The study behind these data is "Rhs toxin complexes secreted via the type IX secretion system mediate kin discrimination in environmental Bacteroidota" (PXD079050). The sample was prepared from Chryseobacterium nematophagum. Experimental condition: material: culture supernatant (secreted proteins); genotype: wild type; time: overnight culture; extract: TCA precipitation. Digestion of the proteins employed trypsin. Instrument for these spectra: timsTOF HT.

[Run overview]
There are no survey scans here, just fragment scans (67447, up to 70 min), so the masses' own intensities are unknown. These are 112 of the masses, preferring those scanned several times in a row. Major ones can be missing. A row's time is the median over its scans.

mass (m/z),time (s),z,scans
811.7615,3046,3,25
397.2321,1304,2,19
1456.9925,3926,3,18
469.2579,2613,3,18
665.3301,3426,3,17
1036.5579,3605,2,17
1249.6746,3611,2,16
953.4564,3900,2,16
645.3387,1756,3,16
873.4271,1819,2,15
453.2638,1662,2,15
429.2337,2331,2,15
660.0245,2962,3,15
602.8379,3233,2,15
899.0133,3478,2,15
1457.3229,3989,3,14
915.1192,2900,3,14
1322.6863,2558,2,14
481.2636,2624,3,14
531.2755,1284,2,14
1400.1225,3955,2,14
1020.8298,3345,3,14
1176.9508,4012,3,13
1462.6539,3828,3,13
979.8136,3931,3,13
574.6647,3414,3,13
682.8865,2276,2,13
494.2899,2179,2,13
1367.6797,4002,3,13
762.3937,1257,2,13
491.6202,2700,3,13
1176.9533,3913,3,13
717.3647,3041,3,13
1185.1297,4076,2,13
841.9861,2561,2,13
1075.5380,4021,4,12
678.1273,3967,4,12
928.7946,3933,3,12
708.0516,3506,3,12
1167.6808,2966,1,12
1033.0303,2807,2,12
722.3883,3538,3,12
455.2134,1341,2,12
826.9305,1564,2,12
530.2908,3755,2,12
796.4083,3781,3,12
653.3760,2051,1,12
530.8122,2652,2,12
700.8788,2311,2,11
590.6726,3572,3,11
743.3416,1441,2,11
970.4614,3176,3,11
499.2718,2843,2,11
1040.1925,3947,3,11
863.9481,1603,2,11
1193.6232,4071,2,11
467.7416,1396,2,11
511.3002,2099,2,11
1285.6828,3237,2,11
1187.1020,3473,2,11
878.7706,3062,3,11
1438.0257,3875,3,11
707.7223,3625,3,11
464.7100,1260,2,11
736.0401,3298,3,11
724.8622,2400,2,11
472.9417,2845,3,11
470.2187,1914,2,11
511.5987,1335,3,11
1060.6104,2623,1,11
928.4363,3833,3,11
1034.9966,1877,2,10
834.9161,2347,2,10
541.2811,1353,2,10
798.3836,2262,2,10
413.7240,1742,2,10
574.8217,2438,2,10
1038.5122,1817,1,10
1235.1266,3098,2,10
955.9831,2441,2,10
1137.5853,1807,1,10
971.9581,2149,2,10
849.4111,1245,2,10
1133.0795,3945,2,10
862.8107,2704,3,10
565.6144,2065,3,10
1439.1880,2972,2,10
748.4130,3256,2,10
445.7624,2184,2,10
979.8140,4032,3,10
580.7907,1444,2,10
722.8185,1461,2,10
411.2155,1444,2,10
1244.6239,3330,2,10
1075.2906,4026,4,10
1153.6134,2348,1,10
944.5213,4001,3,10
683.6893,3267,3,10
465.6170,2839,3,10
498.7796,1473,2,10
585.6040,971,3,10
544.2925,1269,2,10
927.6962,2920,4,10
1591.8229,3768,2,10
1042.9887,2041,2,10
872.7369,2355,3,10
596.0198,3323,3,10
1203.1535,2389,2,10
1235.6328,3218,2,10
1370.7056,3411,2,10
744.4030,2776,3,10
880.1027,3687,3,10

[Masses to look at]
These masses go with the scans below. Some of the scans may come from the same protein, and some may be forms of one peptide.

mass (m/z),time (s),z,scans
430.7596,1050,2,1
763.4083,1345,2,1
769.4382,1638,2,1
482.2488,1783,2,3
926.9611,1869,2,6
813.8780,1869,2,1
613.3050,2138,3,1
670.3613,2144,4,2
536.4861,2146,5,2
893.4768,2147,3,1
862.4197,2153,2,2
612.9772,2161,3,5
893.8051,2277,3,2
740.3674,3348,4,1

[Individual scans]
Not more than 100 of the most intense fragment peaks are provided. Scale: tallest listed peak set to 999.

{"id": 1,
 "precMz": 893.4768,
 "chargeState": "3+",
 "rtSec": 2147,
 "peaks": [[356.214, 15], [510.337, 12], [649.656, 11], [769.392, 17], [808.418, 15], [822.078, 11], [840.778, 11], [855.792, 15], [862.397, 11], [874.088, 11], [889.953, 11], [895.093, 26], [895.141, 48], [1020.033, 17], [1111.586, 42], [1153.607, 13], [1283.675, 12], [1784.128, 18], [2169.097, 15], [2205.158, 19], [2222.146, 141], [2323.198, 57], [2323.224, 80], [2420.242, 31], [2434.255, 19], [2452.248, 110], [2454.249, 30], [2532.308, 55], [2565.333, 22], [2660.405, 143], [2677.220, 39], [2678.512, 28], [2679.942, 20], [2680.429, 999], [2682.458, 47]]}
Peptide: LIETPSVKDEMNGTFRVNHHLLK (good, 90%)
Ions assigned: b3 at 356.214 | y4 at 510.337 | y19++ at 1111.586 | y20-NH3++ at 1153.607 | b19 at 2169.097 | y19-NH3 at 2205.158 | y19 at 2222.146 | y20 at 2323.198 | y21-H2O at 2434.255 | y21 at 2452.248 | b22 at 2532.308 | y22 at 2565.333

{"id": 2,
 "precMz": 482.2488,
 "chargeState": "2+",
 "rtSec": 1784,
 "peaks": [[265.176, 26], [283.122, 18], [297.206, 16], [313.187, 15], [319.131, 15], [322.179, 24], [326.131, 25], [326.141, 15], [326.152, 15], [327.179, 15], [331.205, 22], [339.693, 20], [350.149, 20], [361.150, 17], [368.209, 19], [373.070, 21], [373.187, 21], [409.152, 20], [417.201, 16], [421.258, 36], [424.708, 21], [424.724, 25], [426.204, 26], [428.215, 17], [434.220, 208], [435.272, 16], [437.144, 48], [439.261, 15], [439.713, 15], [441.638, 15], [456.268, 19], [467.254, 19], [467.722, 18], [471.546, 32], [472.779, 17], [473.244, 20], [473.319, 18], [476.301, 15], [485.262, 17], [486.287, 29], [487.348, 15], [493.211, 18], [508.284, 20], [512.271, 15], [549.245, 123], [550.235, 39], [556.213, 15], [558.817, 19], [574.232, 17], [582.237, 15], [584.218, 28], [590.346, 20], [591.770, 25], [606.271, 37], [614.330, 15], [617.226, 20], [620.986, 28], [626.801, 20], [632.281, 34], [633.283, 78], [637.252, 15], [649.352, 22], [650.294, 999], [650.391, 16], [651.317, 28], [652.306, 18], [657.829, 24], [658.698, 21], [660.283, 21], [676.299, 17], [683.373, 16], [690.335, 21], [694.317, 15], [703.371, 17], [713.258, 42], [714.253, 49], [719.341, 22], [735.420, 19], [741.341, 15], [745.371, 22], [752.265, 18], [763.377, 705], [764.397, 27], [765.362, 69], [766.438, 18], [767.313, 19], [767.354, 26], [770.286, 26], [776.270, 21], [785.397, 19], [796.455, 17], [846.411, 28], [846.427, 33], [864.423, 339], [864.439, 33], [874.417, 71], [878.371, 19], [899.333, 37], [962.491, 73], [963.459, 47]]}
Peptide: VTITDMAGR (firm, 99%)
Ions assigned: y7-H2O++ at 373.187 | y4 at 434.220 | parent-H2O++ at 473.244 | b5-H2O at 512.271 | y5 at 549.245 | y6-H2O at 632.281 | y6 at 650.294 | y7-H2O at 745.371 | y7 at 763.377 | y8-H2O at 846.411 | y8 at 864.423

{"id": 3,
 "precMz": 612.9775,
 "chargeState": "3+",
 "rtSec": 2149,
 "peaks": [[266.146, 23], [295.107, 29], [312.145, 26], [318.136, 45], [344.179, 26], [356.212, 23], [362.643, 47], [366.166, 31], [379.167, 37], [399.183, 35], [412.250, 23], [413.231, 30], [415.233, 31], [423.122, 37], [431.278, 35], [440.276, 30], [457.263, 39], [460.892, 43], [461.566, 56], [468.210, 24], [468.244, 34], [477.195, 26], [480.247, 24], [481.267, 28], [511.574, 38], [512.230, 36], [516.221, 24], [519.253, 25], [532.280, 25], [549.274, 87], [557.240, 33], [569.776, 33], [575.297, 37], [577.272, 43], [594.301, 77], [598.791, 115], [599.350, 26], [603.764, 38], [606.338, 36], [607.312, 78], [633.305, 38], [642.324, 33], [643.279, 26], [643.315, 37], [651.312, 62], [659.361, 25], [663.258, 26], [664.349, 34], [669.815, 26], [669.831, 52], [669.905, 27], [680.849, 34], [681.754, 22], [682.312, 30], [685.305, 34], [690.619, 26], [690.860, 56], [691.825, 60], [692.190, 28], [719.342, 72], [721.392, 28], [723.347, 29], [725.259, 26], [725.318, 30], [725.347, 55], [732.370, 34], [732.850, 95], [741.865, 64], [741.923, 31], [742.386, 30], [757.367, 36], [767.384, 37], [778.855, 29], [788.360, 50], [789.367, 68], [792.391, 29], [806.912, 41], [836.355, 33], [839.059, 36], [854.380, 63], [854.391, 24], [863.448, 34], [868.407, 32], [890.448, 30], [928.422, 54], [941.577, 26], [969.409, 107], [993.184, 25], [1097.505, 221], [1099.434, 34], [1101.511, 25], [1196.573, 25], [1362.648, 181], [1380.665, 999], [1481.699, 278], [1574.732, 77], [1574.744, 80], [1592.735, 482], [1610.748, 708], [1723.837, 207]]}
Compared with scan 1, this peptide measures about 841.50 Da lighter. The peaks in common include that scan's b3. Shifted by that mass: that scan's y19 to 1380.665 (y12 here), y20 to 1481.699 (y13 here), y21 to 1610.748 (y14 here), y22 to 1723.837 (y15 here).
Peptide: LIETPSVKDEMNGTFR (firm, 99%)
Ions assigned: IET internal at 344.179 | b3 at 356.212 | b4 at 457.263 | y4 at 480.247 | y5-NH3 at 577.272 | y5 at 594.301 | y10++ at 598.791 | parent-NH3+++ at 607.312 | y11-H2O++ at 633.305 | y12-NH3++ at 682.312 | y6 at 725.347 | y13-NH3++ at 732.850 | y7-H2O at 836.355 | y7 at 854.380 | y8 at 969.409 | y9 at 1097.505 | y10 at 1196.573 | y12-H2O at 1362.648 | y12 at 1380.665 | y13 at 1481.699 | y14-H2O at 1592.735 | y14 at 1610.748 | y15 at 1723.837

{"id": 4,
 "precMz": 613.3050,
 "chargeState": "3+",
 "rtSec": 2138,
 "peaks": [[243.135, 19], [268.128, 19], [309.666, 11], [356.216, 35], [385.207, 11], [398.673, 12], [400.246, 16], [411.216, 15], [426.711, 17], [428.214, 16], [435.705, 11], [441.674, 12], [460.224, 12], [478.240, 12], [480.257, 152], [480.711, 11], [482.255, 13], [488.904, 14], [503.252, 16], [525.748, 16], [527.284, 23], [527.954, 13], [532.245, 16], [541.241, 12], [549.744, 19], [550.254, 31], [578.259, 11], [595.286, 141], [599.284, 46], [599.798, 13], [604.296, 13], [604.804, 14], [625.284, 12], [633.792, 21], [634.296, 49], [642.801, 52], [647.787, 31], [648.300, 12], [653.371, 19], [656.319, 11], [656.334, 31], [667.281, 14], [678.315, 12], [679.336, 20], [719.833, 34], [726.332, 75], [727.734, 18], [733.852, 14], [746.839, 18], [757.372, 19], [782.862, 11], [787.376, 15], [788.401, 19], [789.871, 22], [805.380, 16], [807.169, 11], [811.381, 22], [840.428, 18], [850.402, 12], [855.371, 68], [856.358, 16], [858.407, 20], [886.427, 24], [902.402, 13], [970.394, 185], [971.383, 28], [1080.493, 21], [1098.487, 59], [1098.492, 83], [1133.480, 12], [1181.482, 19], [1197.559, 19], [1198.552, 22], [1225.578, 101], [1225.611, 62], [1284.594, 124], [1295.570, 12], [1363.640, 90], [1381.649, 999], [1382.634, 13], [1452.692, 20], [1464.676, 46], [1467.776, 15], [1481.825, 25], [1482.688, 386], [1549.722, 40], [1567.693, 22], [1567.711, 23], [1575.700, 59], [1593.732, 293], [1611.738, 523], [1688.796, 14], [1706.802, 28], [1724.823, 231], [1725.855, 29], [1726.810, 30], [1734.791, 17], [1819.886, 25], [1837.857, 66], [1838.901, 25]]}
Against scan 3, this peptide measures about 0.98 Da heavier. Recurring here: that scan's b3 and y4. Moved by the same mass: scan 3's y5 to 595.286, y6 to 726.332, y7 to 855.371, y8 to 970.394, y9 to 1098.487.
Peptide: LIETPSVKDEMN(+0.98)GTFR (firm, 99%)
Ions assigned: IE internal at 243.135 | b3 at 356.216 | TPSV internal at 385.207 | y4 at 480.257 | PSVKD internal at 527.284 | y9-NH3++ at 541.241 | y9++ at 549.744 | y5-NH3 at 578.259 | y5 at 595.286 | y10++ at 599.284 | y11-H2O++ at 633.792 | y11-NH3++ at 634.296 | y11++ at 642.801 | y6 at 726.332 | y7 at 855.371 | y8 at 970.394 | y9-H2O at 1080.493 | y9 at 1098.487 | y10 at 1197.559 | y10 isotope at 1198.552 | b11-H2O at 1225.611 | y11 at 1284.594 | y12-H2O at 1363.640 | y12 at 1381.649 | y13-H2O at 1464.676 | y13 at 1482.688 | y14-H2O at 1593.732 | y14 at 1611.738 | y15-H2O at 1706.802 | y15 at 1724.823

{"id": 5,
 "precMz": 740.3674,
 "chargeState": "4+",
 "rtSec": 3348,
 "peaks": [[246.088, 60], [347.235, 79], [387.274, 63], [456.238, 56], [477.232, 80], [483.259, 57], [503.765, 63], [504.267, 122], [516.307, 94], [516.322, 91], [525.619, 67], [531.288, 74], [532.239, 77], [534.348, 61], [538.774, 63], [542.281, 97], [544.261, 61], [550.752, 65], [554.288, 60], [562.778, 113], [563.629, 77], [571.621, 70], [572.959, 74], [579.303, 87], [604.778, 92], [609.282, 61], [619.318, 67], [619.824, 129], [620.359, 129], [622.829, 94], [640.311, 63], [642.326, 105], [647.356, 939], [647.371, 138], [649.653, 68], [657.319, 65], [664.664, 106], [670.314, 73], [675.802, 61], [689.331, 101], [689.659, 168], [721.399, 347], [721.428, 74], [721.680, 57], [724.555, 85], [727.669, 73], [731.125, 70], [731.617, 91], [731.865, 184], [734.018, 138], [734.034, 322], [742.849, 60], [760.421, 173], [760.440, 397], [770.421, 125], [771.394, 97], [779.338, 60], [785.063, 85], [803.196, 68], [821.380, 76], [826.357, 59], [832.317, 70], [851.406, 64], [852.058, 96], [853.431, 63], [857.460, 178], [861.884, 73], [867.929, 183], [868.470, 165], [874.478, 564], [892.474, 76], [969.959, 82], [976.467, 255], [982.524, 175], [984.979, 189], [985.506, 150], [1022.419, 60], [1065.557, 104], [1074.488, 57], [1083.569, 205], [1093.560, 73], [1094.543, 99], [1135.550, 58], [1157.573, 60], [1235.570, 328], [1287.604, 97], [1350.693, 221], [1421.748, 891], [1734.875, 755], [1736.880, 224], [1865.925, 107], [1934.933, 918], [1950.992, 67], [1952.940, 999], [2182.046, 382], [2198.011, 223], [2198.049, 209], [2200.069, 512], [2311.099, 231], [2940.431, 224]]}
Peptide: not identified
A peptide near this m/z would explain some peaks: ITDREGVTHDIIAPTDMSMNLMEVIR (4+), giving y3 at 387.274 | y5 at 647.356 | y6 at 760.440 | b7 at 771.394 | y7 at 874.478 | b12 at 1350.693 | b16 at 1734.875 | b18 at 1952.940 | b20 at 2198.011 | b21 at 2311.099

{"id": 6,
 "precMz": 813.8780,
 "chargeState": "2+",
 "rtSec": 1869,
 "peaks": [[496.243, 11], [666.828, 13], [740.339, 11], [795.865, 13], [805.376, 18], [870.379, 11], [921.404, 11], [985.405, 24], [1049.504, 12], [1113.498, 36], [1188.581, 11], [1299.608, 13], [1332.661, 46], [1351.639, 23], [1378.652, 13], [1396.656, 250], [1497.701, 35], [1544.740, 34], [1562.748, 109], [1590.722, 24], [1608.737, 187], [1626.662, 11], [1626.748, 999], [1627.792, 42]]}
Peptide: ETPSVKDEM(+15.99)NGTFR (good, 90%)
Ions assigned: b5-H2O at 496.243 | y7 at 870.379 | y8-CH4SO at 921.404 | y8 at 985.405 | y9-CH4SO at 1049.504 | y9 at 1113.498 | y11 at 1299.608 | y12-CH4SO at 1332.661 | y12-H2O at 1378.652 | y12 at 1396.656 | y13 at 1497.701 | parent at 1626.748

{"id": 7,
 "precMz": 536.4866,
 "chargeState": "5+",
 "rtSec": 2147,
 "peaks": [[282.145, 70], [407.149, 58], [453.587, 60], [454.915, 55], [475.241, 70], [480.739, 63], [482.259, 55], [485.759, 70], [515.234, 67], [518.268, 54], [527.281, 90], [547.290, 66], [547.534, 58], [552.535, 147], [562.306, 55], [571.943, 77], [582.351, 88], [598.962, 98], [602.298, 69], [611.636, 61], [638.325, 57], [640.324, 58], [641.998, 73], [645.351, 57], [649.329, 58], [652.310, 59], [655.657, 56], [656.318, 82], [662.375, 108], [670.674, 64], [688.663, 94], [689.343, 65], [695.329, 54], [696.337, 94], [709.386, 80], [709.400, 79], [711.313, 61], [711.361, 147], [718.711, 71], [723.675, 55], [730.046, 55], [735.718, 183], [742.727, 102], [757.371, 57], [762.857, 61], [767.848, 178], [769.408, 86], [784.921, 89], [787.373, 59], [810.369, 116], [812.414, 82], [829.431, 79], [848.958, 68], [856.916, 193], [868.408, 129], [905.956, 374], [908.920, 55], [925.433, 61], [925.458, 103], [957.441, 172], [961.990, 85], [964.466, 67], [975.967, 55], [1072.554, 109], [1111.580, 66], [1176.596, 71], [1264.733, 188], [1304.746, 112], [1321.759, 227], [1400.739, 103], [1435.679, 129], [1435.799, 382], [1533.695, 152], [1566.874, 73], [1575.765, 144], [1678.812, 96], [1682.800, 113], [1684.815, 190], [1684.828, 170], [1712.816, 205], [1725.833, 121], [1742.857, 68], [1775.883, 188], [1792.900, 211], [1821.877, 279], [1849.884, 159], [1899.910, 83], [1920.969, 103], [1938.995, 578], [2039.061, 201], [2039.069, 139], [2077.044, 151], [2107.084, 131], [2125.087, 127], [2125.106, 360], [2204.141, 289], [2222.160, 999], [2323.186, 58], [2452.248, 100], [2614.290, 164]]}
Same neutral mass as scan 1, at another charge and at about the same time. The peaks in common include scan 1's y19, y19++, y20 and y21.
Peptide: LIETPSVKDEMNGTFRVNHHLLK (good, 90%)
Ions assigned: PSVKD internal at 527.281 | y9++ at 582.351 | y12-H2O++ at 709.400 | y15++ at 905.956 | y19++ at 1111.580 | y10 at 1264.733 | y11-NH3 at 1304.746 | y11 at 1321.759 | y12 at 1435.799 | y15-H2O at 1792.900 | y16-H2O at 1920.969 | y16 at 1938.995 | y18-H2O at 2107.084 | y18 at 2125.106 | y19-H2O at 2204.141 | y19 at 2222.160 | y20 at 2323.186 | y21 at 2452.248

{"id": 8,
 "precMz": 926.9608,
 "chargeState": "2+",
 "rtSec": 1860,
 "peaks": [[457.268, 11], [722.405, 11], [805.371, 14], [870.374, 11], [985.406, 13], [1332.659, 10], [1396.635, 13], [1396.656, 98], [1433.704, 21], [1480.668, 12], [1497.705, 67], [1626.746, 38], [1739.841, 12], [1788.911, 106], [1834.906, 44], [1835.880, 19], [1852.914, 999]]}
Against scan 3, this peptide measures about 16.00 Da heavier. Recurring here: scan 3's b4. Shifted by that mass: that scan's y7 to 870.374, y8 to 985.406, y12 to 1396.656, y13 to 1497.705, y14 to 1626.746.
Peptide: LIETPSVKDEM(+15.99)NGTFR (good, 90%)
Ions assigned: b4 at 457.268 | b7-H2O at 722.405 | y14-NH3++ at 805.371 | y7 at 870.374 | y8 at 985.406 | y12-CH4SO at 1332.659 | y12 at 1396.656 | y13-CH4SO at 1433.704 | y13-NH3 at 1480.668 | y13 at 1497.705 | y14 at 1626.746 | y15 at 1739.841 | parent at 1852.914

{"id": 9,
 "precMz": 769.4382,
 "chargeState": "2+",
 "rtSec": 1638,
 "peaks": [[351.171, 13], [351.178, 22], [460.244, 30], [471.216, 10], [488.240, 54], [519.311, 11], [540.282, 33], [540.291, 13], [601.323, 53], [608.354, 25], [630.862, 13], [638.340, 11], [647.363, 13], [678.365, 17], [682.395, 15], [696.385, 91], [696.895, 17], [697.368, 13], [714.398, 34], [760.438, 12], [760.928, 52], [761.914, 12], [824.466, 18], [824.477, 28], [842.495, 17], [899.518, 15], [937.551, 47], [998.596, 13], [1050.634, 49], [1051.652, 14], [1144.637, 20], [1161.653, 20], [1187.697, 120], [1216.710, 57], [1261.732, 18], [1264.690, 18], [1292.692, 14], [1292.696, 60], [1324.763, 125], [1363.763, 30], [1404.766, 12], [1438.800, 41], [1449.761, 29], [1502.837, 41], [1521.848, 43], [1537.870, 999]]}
Peptide: VNHHLLKGVYMVK (firm, 99%)
Ions assigned: b3 at 351.178 | a4 at 460.244 | b4-NH3 at 471.216 | b4 at 488.240 | y4 at 540.282 | b5 at 601.323 | b11-NH3++ at 638.340 | y6 at 696.385 | b6-NH3 at 697.368 | b6 at 714.398 | parent-H2O++ at 760.438 | parent-NH3++ at 760.928 | y7 at 824.466 | b7-H2O at 824.477 | b7 at 842.495 | b8 at 899.518 | y8 at 937.551 | b9 at 998.596 | y9 at 1050.634 | b10-NH3 at 1144.637 | b10 at 1161.653 | y10 at 1187.697 | a11 at 1264.690 | b11 at 1292.692 | y11 at 1324.763 | y12 at 1438.800 | parent at 1537.870

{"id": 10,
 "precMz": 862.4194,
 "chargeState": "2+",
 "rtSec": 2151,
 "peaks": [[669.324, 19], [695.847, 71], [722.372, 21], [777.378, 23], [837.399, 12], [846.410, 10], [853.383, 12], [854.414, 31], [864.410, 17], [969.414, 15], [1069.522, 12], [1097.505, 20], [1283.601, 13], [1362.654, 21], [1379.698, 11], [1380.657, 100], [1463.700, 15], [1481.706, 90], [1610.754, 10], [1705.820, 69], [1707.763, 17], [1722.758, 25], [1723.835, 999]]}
Compared with scan 3, this peptide measures about 113.09 Da lighter. The peaks in common include scan 3's y8, y9, y12, y13 and y14.
Peptide: IETPSVKDEMNGTFR (good, 90%)
Ions assigned: y8 at 969.414 | y9 at 1097.505 | y11 at 1283.601 | y12-H2O at 1362.654 | y12 at 1380.657 | y13-H2O at 1463.700 | y13 at 1481.706 | y14 at 1610.754 | parent at 1723.835

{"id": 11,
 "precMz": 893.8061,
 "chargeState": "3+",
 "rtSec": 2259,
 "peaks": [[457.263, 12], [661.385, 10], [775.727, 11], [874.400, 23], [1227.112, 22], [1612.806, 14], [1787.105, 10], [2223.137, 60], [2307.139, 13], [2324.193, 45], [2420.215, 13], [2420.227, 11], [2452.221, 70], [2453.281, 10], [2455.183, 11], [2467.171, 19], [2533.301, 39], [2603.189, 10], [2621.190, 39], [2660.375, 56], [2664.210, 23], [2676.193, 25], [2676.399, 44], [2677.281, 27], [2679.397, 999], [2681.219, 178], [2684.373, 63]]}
Against scan 1, this peptide measures about 0.99 Da heavier. Moved by the same mass: scan 1's b22 to 2533.301, y19 to 2223.137, y20 to 2324.193, y21 to 2453.281.
Peptide: LIETPSVKDEMN(+0.98)GTFRVNHHLLK (fair, 75%)
Ions assigned: b4 at 457.263 | y11++ at 661.385 | y21++ at 1227.112 | y19 at 2223.137 | b20 at 2307.139 | y20 at 2324.193 | b21 at 2420.215 | y21 at 2453.281 | b22 at 2533.301 | parent at 2679.397

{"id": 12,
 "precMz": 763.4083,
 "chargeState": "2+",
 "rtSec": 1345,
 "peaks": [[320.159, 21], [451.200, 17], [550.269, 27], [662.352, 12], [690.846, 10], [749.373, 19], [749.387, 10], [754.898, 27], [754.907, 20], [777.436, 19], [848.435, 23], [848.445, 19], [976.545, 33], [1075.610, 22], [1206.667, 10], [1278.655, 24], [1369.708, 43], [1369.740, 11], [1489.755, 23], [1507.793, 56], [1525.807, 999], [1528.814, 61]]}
Peptide: GVYMVKVSNGKDTK (firm, 99%)
Ions assigned: b3 at 320.159 | b4 at 451.200 | b5 at 550.269 | y6 at 662.352 | y7 at 749.373 | parent-NH3++ at 754.898 | b7 at 777.436 | y8 at 848.445 | y9 at 976.545 | y10 at 1075.610 | y11 at 1206.667 | b12 at 1278.655 | y12 at 1369.708 | parent at 1525.807

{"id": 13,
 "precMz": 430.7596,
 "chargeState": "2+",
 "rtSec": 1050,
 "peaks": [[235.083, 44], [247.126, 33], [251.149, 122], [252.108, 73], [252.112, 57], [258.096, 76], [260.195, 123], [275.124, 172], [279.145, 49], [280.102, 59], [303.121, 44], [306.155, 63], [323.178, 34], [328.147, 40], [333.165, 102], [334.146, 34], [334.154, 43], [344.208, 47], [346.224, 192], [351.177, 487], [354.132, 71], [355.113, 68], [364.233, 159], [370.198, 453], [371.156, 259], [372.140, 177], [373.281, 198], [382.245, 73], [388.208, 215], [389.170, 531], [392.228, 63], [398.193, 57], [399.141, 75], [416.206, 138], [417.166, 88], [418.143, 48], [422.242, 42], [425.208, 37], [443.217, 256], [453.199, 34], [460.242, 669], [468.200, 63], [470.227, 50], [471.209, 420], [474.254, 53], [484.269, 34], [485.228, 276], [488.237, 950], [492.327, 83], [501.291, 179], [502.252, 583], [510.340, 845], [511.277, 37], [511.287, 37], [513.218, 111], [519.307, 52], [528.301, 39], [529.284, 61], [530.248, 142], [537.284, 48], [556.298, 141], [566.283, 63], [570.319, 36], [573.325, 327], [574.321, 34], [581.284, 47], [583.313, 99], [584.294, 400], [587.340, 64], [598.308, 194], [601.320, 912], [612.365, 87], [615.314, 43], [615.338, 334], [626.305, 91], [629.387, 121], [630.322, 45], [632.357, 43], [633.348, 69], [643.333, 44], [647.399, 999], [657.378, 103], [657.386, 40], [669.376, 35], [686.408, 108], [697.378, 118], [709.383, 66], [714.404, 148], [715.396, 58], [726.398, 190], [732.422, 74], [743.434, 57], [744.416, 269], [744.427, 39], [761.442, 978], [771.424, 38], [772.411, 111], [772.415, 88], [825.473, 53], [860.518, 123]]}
Relative to scan 9, the neutral mass is about 677.36 Da lighter. The peaks in common include scan 9's b3, b4, b5 and b6. Moved by the same mass: scan 9's y8 to 260.195 (y2 here), y9 to 373.281 (y3 here), y10 to 510.340 (y4 here), y11 to 647.399 (y5 here), y12 to 761.442 (y6 here).
Peptide: VNHHLLK (firm, 99%)
Ions assigned: HL internal at 251.149 | NH internal at 252.108 | y2 at 260.195 | HH internal at 275.124 | b3-H2O at 333.165 | b3-NH3 at 334.154 | b3 at 351.177 | HLL internal at 364.233 | y3 at 373.281 | HHL internal at 388.208 | NHH internal at 389.170 | parent-NH3++ at 422.242 | a4 at 460.242 | b4-H2O at 470.227 | b4-NH3 at 471.209 | b4 at 488.237 | y4-H2O at 492.327 | HHLL internal at 501.291 | NHHL internal at 502.252 | y4 at 510.340 | a5 at 573.325 | b5-H2O at 583.313 | b5-NH3 at 584.294 | b5 at 601.320 | y5 at 647.399 | a6 at 686.408 | b6-NH3 at 697.378 | b6 at 714.404 | y6-NH3 at 744.416 | y6 at 761.442

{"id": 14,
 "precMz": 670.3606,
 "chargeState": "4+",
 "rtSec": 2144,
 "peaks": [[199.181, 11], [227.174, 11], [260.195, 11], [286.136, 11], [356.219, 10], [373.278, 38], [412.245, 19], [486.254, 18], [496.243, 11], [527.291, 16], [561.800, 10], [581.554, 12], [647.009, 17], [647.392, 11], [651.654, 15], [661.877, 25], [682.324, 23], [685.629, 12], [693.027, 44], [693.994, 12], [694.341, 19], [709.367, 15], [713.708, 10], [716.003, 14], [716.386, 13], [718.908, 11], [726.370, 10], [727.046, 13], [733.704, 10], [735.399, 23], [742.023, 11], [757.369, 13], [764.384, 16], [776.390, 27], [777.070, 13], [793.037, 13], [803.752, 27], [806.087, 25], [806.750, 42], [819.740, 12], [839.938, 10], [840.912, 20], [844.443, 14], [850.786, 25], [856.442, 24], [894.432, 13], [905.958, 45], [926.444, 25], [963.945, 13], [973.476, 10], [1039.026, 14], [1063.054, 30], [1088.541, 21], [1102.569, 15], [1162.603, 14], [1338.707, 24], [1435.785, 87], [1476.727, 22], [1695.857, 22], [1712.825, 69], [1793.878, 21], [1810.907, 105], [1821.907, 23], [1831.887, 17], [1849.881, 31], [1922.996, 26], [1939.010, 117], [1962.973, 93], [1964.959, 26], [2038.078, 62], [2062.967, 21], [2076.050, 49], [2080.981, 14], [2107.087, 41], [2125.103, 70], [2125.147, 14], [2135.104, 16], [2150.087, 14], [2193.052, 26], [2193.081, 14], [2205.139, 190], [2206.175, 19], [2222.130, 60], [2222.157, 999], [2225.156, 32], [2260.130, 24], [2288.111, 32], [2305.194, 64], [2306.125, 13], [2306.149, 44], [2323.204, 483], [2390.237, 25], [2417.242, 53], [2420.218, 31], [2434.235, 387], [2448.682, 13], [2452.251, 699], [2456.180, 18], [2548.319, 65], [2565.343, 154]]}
The same neutral mass as scan 1, in a different charge state and at about the same time. The peaks in common include scan 1's b3, y19, y20, y21 and y22.
Peptide: LIETPSVKDEMNGTFRVNHHLLK (firm, 99%)
Ions assigned: a2 at 199.181 | b2 at 227.174 | y2 at 260.195 | b3 at 356.219 | y3 at 373.278 | y20++++ at 581.554 | y16+++ at 647.009 | y5 at 647.392 | y14-NH3++ at 839.938 | y15++ at 905.958 | y18++ at 1063.054 | y19-H2O++ at 1102.569 | y12 at 1435.785 | y14 at 1695.857 | y15-NH3 at 1793.878 | y15 at 1810.907 | y16 at 1939.010 | y17 at 2038.078 | y18-H2O at 2107.087 | y18 at 2125.103 | y19-NH3 at 2205.139 | y19 at 2222.157 | b20-H2O at 2288.111 | y20-H2O at 2305.194 | b20 at 2306.125 | y20-NH3 at 2306.149 | y20 at 2323.204 | y21-H2O at 2434.235 | y21 at 2452.251 | y22-NH3 at 2548.319 | y22 at 2565.343

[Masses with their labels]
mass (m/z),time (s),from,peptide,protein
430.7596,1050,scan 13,VNHHLLK,T9SS C-terminal target domain-containing protein (A0A3M7L8A7)
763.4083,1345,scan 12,GVYMVKVSNGKDTK,T9SS C-terminal target domain-containing protein (A0A3M7L8A7)
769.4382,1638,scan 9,VNHHLLKGVYMVK,T9SS C-terminal target domain-containing protein (A0A3M7L8A7)
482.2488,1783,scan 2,VTITDMAGR,T9SS C-terminal target domain-containing protein (A0A3M7L8A7)
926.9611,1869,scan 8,LIETPSVKDEM(+15.99)NGTFR,T9SS C-terminal target domain-containing protein (A0A3M7L8A7)
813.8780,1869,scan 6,ETPSVKDEM(+15.99)NGTFR,T9SS C-terminal target domain-containing protein (A0A3M7L8A7)
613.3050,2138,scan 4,LIETPSVKDEMN(+0.98)GTFR,T9SS C-terminal target domain-containing protein (A0A3M7L8A7)
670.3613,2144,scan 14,LIETPSVKDEMNGTFRVNHHLLK,T9SS C-terminal target domain-containing protein (A0A3M7L8A7)
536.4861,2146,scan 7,LIETPSVKDEMNGTFRVNHHLLK,T9SS C-terminal target domain-containing protein (A0A3M7L8A7)
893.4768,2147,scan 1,LIETPSVKDEMNGTFRVNHHLLK,T9SS C-terminal target domain-containing protein (A0A3M7L8A7)
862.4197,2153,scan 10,IETPSVKDEMNGTFR,T9SS C-terminal target domain-containing protein (A0A3M7L8A7)
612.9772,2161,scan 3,LIETPSVKDEMNGTFR,T9SS C-terminal target domain-containing protein (A0A3M7L8A7)
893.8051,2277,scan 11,LIETPSVKDEMN(+0.98)GTFRVNHHLLK (uncertain),"T9SS C-terminal target domain-containing protein (A0A3M7L8A7), if the peptide is right"
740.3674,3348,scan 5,unknown,-

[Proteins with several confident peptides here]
- Scans 1, 2, 3, 4, 6, 7, 8, 9, 10, 12, 13 and 14: 8 peptides of T9SS C-terminal target domain-containing protein (D1632_18005, A0A3M7L8A7). These scans cover residues 572-617 of its 624 residues. Scan 11 may belong here too.